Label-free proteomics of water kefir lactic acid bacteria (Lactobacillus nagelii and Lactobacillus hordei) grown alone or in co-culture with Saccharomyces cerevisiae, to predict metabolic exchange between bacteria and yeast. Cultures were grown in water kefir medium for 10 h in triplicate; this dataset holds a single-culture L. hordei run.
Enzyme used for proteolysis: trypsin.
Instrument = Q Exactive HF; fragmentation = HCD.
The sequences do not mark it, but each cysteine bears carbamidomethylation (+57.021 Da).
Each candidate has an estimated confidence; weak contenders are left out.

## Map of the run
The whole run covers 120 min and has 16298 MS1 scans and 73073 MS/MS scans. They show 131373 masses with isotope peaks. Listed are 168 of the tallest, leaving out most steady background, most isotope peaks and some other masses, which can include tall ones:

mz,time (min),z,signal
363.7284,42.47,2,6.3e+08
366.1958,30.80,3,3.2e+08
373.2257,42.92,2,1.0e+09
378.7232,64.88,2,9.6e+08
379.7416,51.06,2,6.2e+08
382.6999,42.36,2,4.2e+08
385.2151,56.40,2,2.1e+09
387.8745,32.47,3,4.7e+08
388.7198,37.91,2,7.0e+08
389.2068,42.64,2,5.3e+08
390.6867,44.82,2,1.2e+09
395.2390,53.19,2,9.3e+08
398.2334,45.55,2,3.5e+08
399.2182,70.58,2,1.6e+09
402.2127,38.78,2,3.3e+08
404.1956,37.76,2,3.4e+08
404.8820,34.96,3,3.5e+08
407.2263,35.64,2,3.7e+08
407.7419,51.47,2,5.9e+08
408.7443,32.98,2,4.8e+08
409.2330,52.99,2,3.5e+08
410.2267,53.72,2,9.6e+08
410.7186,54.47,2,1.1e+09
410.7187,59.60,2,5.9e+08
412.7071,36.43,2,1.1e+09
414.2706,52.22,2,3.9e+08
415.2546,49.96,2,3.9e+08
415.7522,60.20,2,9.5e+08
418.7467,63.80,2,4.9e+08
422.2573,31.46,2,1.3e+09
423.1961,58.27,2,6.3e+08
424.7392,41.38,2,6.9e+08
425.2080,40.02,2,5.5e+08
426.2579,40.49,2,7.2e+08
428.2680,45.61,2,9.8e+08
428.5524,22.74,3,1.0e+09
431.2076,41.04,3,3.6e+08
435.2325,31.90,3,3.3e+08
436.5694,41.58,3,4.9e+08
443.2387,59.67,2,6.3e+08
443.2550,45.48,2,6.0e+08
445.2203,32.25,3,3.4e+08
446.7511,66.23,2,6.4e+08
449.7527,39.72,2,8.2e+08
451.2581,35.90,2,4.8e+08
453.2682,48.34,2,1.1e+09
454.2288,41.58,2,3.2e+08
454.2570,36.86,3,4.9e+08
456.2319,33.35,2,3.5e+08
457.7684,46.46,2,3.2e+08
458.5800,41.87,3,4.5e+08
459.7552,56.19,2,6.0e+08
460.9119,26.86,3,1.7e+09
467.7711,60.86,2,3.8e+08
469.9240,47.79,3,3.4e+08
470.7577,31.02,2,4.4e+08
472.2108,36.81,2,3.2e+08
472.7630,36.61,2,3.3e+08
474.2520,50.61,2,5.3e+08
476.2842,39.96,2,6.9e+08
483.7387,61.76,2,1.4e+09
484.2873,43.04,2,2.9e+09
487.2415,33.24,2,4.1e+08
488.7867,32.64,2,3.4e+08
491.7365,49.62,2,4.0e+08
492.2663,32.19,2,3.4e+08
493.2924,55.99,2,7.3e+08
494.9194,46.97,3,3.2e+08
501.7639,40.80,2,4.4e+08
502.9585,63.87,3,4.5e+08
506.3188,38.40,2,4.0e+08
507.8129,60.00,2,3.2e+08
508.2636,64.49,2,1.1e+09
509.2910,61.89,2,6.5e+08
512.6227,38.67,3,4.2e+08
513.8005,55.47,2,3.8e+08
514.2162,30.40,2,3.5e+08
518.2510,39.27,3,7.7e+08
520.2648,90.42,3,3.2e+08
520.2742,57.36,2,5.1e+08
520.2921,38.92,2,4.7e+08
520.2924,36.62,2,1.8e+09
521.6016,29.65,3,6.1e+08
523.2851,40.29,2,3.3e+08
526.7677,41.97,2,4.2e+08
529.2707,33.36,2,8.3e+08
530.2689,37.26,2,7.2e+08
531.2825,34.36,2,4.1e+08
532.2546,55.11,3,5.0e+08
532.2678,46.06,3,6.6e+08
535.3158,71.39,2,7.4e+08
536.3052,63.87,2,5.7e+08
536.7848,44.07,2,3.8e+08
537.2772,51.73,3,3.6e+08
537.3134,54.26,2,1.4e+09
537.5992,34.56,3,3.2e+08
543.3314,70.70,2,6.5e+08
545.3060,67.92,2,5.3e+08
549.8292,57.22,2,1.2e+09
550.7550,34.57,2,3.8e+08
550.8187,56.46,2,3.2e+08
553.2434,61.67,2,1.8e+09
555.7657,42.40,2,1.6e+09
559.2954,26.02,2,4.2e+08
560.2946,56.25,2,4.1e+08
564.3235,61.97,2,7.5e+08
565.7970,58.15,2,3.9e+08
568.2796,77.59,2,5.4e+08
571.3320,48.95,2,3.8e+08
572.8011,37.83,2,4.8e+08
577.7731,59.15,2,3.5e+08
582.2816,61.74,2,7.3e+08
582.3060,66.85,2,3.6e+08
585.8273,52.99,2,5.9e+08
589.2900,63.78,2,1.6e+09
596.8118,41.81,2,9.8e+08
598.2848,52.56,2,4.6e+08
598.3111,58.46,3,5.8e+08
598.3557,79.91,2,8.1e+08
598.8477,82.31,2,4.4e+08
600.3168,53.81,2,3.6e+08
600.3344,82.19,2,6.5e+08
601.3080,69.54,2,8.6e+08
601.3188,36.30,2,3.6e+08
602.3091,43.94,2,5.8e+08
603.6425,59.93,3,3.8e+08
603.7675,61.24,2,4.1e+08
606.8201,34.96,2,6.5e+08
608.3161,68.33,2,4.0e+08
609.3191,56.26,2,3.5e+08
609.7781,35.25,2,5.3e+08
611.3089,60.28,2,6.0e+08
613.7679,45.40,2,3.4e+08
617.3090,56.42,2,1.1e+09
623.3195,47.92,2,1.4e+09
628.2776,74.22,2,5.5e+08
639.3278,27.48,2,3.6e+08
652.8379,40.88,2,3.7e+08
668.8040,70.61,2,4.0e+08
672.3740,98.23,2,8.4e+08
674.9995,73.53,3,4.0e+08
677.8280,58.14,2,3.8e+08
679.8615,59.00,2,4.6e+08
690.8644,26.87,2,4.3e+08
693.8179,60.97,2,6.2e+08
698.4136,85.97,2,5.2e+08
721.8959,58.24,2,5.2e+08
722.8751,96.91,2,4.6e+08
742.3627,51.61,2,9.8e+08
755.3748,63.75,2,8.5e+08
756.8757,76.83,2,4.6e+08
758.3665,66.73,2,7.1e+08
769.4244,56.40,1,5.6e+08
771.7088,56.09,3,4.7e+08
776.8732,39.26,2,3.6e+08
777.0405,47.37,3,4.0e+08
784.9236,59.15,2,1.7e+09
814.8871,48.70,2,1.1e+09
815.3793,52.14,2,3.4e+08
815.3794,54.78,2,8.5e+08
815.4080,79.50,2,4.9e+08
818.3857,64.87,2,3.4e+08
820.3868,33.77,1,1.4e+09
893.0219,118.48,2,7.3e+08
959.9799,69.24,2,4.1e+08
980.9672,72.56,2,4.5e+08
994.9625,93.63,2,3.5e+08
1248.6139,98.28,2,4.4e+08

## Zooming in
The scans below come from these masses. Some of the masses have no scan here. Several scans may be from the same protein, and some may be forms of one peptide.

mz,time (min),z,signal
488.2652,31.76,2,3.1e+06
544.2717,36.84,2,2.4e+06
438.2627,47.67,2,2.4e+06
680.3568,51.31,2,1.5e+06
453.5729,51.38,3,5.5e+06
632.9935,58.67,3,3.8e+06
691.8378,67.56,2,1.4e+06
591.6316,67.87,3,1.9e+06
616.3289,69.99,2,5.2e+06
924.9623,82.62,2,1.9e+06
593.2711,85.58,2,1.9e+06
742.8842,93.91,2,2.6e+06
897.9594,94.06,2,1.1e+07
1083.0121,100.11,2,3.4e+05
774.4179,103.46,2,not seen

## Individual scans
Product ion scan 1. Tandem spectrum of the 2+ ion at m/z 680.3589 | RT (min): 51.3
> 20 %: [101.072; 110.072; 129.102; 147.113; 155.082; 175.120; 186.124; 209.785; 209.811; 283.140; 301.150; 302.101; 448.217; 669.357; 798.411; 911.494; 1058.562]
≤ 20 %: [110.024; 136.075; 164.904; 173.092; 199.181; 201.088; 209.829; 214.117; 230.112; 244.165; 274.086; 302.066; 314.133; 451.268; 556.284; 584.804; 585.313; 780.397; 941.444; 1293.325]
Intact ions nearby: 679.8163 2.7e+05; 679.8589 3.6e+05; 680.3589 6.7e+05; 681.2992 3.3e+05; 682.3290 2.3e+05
Peak annotations:
147.113: y1 +K
556.284: y5
798.411: y7 +EL
911.494: y8 +I
1058.562: y9 +F
173.092: b2 +AT
301.150: b3 +Q
448.217: b4 +F
129.102: y1-H2O
780.397: y7-H2O
584.804: y10-H2O(2+)
155.082: b2-H2O
283.140: b3-H2O
230.112: internal TQ
101.072: imm. Q
110.072: imm. H
Proposed peptide: ATQFIELNHSAK with an M+1 precursor
Est. probability: 0.99

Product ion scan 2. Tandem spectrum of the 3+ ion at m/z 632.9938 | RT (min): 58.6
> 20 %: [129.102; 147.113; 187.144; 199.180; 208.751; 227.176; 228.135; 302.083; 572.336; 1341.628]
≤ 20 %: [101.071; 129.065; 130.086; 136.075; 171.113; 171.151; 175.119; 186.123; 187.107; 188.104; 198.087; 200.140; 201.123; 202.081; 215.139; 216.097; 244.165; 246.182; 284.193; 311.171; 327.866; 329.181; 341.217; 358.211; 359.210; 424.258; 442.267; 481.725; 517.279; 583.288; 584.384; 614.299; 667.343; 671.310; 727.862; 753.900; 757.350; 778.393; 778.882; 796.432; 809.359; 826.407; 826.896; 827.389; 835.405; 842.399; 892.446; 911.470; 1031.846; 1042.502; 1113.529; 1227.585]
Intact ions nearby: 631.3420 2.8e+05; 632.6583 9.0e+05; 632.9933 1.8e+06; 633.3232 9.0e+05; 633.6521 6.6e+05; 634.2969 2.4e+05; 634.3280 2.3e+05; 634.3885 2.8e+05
Peak annotations:
147.113: y1 +K
246.182: y2 +V
572.336: y5 +PTQ
796.432: y7 +SH
911.470: y8 +D
1042.502: y9 +M
1113.529: y10 +A
1227.585: y11 +N
614.299: y11(2+)
1341.628: y12 +N
671.310: y12(2+)
727.862: y13(2+) +I
778.393: y14(2+) +T
835.405: y15(2+) +N
227.176: b2 +IL
341.217: b3 +N
442.267: b4 +T
129.102: y1-H2O
130.086: y1-NH3
826.407: y15-H2O(2+)
826.896: y15-NH3(2+)
424.258: b4-H2O
199.180: a2
187.144: internal TI-CO
188.104: internal NT-CO
198.087: internal NT-H2O
200.140: internal LN-CO
215.139: internal TI
216.097: internal NT
228.135: internal LN
311.171: internal LNT-H2O
329.181: internal LNT
101.071: imm. Q
Proposed peptide: ILNTINNAMDSHPTQVK with an M+1 precursor
Est. probability: 0.99

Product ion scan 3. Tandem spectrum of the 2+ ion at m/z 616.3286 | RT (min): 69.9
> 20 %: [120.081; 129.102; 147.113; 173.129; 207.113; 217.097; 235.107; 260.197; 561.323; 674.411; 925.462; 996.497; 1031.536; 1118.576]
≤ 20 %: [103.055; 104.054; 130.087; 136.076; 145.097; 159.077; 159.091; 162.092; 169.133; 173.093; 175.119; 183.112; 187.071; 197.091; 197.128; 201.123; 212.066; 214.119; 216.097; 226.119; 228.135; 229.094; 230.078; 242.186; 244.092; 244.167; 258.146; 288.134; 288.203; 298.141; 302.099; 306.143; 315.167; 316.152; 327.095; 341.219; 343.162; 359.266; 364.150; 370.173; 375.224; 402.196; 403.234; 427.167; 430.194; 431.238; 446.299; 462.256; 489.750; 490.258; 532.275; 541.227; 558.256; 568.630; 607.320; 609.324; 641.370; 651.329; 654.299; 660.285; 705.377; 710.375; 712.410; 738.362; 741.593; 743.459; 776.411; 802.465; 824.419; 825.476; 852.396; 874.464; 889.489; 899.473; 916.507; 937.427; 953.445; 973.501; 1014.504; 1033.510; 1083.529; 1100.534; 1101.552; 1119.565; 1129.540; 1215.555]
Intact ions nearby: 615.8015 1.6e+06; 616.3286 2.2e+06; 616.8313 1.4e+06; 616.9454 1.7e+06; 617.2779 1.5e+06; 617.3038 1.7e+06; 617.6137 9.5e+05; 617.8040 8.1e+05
Peak annotations:
147.113: y1 +K
260.197: y2 +L
359.266: y3 +V
446.299: y4 +S
561.323: y5 +D
674.411: y6 +I
802.465: y7 +Q
916.507: y8 +N
1031.536: y9 +D
1118.576: y10 +S
201.123: b2 +LS
316.152: b3 +D
430.194: b4 +N
558.256: b5 +Q
129.102: y1-H2O
130.087: y1-NH3
242.186: y2-H2O
899.473: y8-NH3
1014.504: y9-NH3
1101.552: y10-NH3
183.112: b2-H2O
298.141: b3-H2O
541.227: b5-NH3
654.299: b6-NH3
173.129: a2
402.196: a4
607.320: precursor-H2O(2+)
Proposed peptide: LSDNQIDSVLK
Est. probability: 0.99

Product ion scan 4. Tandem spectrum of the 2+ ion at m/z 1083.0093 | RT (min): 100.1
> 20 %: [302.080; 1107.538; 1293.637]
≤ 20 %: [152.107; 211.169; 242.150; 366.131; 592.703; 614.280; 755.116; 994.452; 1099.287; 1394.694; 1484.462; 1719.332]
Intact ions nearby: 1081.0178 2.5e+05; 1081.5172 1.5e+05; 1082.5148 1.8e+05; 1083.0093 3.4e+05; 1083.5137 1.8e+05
Peak annotations:
994.452: y8
1107.538: y9 +I
1293.637: y11 +SV
1394.694: y12 +T
242.150: b2 +LQ
366.131: internal SDY
Proposed peptide: LQSDYYTSVIDNTDLFNR with an M+1 precursor
Est. probability: 0.90

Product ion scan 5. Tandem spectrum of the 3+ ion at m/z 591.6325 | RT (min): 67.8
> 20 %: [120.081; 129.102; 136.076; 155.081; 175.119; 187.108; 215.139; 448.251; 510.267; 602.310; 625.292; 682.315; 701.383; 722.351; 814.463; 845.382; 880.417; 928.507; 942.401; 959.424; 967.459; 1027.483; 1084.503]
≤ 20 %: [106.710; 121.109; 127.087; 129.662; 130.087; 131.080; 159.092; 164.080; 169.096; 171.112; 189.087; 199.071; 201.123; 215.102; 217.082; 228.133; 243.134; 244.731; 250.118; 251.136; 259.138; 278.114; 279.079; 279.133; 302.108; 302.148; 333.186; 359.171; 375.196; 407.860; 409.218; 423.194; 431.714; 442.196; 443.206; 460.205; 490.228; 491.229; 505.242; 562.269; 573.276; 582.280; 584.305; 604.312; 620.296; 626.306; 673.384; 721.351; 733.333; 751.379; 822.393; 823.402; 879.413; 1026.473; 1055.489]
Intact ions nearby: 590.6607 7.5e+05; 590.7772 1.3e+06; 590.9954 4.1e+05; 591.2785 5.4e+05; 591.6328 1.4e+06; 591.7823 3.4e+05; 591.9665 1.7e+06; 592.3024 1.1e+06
Peak annotations:
175.119: y1 +R
409.218: y3 +SF
510.267: y4 +T
625.292: y5 +D
682.315: y6 +G
845.382: y7 +Y
423.194: y7(2+)
959.424: y8 +N
602.310: b6
701.383: b7 +V
814.463: b8 +L
928.507: b9 +N
942.401: y8-NH3
1055.489: y9-NH3
584.305: b6-H2O
673.384: a7
169.096: internal SV-H2O
187.108: internal SV
189.087: internal TS
199.071: internal DT-H2O
217.082: internal DT
228.133: internal LN
250.118: internal NY-CO
278.114: internal NY
120.081: imm. F
136.076: imm. Y
Proposed peptide: LKGDTSVLNYGDTSFR
Est. probability: 0.98

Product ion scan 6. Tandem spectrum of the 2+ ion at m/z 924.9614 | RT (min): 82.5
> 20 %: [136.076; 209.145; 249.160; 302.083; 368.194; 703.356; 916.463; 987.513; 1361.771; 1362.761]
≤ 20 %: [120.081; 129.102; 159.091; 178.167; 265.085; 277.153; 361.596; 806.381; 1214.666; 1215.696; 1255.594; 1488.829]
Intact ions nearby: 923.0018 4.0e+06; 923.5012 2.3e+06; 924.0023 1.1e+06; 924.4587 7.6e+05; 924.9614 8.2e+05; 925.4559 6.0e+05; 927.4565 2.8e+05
Peak annotations:
703.356: y6
916.463: y8 +NV
987.513: y9 +A
277.153: b2 +YL
129.102: y1-H2O
249.160: a2
136.076: imm. Y
Proposed peptide: YLDNQNLANVVDDVQK with an M+1 precursor
Est. probability: 0.90

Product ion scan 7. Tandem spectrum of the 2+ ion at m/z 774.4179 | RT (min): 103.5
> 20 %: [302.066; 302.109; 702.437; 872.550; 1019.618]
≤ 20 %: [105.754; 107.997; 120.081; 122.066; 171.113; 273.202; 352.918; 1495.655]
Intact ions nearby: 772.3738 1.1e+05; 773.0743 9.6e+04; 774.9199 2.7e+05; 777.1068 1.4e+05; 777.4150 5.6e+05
Peak annotations:
702.437: y6
872.550: y8 +VA
1019.618: y9 +F
171.113: b2 +VA
120.081: imm. F
Proposed peptide: VANEDFVAITLLDK
Est. probability: 0.90

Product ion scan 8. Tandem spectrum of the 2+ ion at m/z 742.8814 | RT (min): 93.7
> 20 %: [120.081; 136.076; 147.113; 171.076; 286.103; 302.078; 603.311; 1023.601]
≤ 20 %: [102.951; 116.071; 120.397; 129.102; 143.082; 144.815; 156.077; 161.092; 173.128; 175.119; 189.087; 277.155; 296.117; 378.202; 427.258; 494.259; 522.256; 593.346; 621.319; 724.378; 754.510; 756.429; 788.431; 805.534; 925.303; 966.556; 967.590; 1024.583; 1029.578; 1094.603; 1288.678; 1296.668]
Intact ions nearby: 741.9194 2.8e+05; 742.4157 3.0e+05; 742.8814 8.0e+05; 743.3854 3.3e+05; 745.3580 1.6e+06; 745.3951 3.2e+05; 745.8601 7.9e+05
Peak annotations:
147.113: y1 +K
756.429: y6
966.556: y8 +PI
1023.601: y9 +G
1094.603: y10 +A
1296.668: y12 +DS
189.087: b2 +ST
129.102: y1-H2O
171.076: b2-H2O
286.103: b3-H2O
161.092: a2
277.155: internal IY
120.081: imm. F
136.076: imm. Y
Proposed peptide: STDSAGPIYLSFVK
Est. probability: 0.85

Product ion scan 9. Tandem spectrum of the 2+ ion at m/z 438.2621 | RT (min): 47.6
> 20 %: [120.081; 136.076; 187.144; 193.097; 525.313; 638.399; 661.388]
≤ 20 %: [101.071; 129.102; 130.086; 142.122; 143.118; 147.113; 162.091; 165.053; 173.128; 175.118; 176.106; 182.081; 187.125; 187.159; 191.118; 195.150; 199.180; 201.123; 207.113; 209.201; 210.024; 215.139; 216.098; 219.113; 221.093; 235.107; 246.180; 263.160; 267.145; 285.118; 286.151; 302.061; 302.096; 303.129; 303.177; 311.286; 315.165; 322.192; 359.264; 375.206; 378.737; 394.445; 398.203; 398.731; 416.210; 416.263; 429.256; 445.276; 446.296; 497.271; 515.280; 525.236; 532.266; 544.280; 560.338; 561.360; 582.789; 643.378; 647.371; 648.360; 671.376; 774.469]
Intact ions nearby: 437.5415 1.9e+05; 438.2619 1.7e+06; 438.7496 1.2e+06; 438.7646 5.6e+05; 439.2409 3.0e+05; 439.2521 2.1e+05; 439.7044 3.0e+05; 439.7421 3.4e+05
Peak annotations:
147.113: y1 +K
246.180: y2 +V
359.264: y3 +L
446.296: y4 +S
560.338: y5 +N
661.388: y6 +T
774.469: y7 +L
215.139: b2 +TL
129.102: y1-H2O
130.086: y1-NH3
643.378: y6-H2O
322.192: y6-H2O(2+)
378.737: y7-H2O(2+)
187.144: a2
429.256: precursor-H2O(2+)
173.128: internal SL-CO
201.123: internal SL
216.098: internal TN
285.118: internal TNS-H2O
303.129: internal TNS
315.165: internal NSL
416.210: internal LTNS
Proposed peptide: TLTNSLVK
Est. probability: 0.99

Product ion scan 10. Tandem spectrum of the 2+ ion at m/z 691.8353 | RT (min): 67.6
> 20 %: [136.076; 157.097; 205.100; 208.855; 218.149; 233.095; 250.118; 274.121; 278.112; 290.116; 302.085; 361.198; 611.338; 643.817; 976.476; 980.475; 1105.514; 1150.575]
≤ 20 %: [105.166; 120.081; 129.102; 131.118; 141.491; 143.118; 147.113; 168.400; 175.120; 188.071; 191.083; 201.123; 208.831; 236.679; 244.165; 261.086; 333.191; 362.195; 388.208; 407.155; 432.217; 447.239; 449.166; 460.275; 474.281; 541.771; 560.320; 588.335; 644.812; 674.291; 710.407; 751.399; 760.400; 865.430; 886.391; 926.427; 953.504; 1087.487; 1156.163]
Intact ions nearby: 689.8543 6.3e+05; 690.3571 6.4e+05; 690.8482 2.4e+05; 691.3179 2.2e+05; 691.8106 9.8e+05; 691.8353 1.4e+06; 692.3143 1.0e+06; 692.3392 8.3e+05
Peak annotations:
147.113: y1 +K
218.149: y2 +A
460.275: y4 +EI
588.335: y5 +Q
751.399: y6 +Y
865.430: y7 +N
980.475: y8 +D
1150.575: y10 +GL
233.095: b2 +TM
290.116: b3 +G
129.102: y1-H2O
201.123: y2-NH3
205.100: a2
136.076: imm. Y
Proposed peptide: TMGLDNYQEIAK
Est. probability: 0.99

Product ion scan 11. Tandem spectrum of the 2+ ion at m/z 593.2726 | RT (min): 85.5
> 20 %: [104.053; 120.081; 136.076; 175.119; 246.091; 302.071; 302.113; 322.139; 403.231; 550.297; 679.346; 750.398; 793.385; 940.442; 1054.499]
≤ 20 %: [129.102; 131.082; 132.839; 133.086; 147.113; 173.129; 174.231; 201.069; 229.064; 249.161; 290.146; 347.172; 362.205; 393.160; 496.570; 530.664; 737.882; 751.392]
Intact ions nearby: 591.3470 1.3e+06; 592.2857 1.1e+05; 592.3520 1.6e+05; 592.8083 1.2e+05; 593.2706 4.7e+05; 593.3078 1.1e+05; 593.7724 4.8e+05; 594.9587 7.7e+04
Peak annotations:
175.119: y1 +R
290.146: y2 +D
403.231: y3 +I
550.297: y4 +F
679.346: y5 +E
793.385: y6 +N
1054.499: y8 +NF
246.091: b2 +MN
393.160: b3 +F
229.064: b2-NH3
104.053: imm. M
120.081: imm. F
Proposed peptide: MNFNEFIDR
Est. probability: 0.99

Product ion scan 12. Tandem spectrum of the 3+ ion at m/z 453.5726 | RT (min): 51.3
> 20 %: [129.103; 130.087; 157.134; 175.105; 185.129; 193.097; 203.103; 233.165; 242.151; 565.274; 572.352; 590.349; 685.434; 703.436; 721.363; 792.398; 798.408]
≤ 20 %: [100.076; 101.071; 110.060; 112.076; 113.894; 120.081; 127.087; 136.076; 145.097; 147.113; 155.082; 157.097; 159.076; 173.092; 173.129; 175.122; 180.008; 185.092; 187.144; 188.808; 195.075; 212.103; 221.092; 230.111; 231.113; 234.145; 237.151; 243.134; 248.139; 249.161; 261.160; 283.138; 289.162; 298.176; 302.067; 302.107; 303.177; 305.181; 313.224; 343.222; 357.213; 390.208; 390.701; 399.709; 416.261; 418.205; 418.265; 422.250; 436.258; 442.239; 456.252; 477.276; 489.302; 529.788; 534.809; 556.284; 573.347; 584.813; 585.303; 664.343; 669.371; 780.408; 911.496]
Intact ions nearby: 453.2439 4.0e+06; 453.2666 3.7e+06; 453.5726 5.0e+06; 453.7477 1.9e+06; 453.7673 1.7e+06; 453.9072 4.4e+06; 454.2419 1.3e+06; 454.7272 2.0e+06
Peak annotations:
147.113: y1 +K
305.181: y3 +SA
442.239: y4 +H
556.284: y5 +N
669.371: y6 +L
798.408: y7 +E
399.709: y7(2+)
911.496: y8 +I
456.252: y8(2+)
529.788: y9(2+) +F
173.092: b2 +AT
129.103: y1-H2O
130.087: y1-NH3
780.408: y7-H2O
390.701: y7-H2O(2+)
584.813: y10-H2O(2+)
585.303: y10-NH3(2+)
155.082: b2-H2O
283.138: b3-H2O
145.097: a2
101.071: imm. Q
120.081: imm. F
Proposed peptide: ATQFIELNHSAK
Est. probability: 0.98
Probable co-eluting peptide: IAGVFENR, charge 2, m/z 453.25; its peaks: b2 185.129, b3 242.151, y2 289.162, y3 418.205, y4 565.274, y5 664.343, y6 721.363, y7 792.398

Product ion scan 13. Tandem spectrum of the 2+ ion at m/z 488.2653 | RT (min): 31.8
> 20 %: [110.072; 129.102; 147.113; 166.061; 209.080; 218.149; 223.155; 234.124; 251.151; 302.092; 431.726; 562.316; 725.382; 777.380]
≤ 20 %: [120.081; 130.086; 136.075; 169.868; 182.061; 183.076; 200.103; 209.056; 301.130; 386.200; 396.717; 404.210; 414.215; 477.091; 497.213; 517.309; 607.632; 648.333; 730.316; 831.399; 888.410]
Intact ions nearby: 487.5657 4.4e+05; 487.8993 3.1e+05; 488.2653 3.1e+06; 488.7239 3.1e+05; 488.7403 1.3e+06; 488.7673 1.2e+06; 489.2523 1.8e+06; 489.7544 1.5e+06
Peak annotations:
147.113: y1 +K
218.149: y2 +A
562.316: y6
725.382: y7 +Y
431.726: y8(2+) +H
251.151: b2 +IH
414.215: b3 +Y
129.102: y1-H2O
130.086: y1-NH3
223.155: a2
301.130: internal HY
110.072: imm. H
136.075: imm. Y
Proposed peptide: IHYSGSLAK
Est. probability: 0.99

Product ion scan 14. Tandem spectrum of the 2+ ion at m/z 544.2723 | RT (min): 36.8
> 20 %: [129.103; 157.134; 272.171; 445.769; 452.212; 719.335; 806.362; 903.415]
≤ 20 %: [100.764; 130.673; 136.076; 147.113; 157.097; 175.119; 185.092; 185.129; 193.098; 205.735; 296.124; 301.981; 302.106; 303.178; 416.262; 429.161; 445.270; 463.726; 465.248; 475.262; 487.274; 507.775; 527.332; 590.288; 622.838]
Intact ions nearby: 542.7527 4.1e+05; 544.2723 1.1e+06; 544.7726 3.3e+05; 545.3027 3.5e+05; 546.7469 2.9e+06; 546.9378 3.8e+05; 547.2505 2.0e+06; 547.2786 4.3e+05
Peak annotations:
175.119: y1 +R
475.262: y4 +SVN
590.288: y5 +D
719.335: y6 +E
806.362: y7 +S
903.415: y8 +P
452.212: y8(2+)
185.129: b2 +AL
157.134: a2
157.097: internal PS-CO
185.092: internal PS
429.161: internal PSED
Proposed peptide: ALPSEDSVNR
Est. probability: 0.99

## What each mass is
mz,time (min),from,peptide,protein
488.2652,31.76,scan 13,IHYSGSLAK,sbcD
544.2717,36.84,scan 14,ALPSEDSVNR,sbcD
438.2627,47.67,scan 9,TLTNSLVK,AlwI family type II restriction endonuclease (A0A3S6QTC6)
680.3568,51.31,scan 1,ATQFIELNHSAK with an M+1 precursor,AlwI family type II restriction endonuclease (A0A3S6QTC6)
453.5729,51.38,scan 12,ATQFIELNHSAK,AlwI family type II restriction endonuclease (A0A3S6QTC6)
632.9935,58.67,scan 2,ILNTINNAMDSHPTQVK with an M+1 precursor,AlwI family type II restriction endonuclease (A0A3S6QTC6)
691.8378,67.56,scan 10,TMGLDNYQEIAK,AlwI family type II restriction endonuclease (A0A3S6QTC6)
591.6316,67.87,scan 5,LKGDTSVLNYGDTSFR,AlwI family type II restriction endonuclease (A0A3S6QTC6)
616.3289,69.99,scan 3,LSDNQIDSVLK,AlwI family type II restriction endonuclease (A0A3S6QTC6)
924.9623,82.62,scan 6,YLDNQNLANVVDDVQK with an M+1 precursor,AlwI family type II restriction endonuclease (A0A3S6QTC6)
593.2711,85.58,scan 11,MNFNEFIDR,AlwI family type II restriction endonuclease (A0A3S6QTC6)
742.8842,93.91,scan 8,STDSAGPIYLSFVK,AlwI family type II restriction endonuclease (A0A3S6QTC6)
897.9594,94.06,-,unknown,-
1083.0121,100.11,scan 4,LQSDYYTSVIDNTDLFNR with an M+1 precursor,AlwI family type II restriction endonuclease (A0A3S6QTC6)
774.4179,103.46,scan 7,VANEDFVAITLLDK,sbcD

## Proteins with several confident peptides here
- Scans 1, 2, 3, 4, 5, 6, 8, 9, 10, 11 and 12: 10 peptides of AlwI family type II restriction endonuclease (BSQ49_12155, A0A3S6QTC6, Liquorilactobacillus hordei). These scans cover residues 3-18, 49-66, 80-87, 198-222, 243-256, 408-418, 423-434, 593-604 and 634-650 of its 664 residues.
- Scans 7, 13 and 14: 3 peptides of Nuclease SbcCD subunit D (sbcD, A0A3Q8CX39, Liquorilactobacillus hordei). These scans cover residues 53-62, 222-230 and 282-295 of its 373 residues.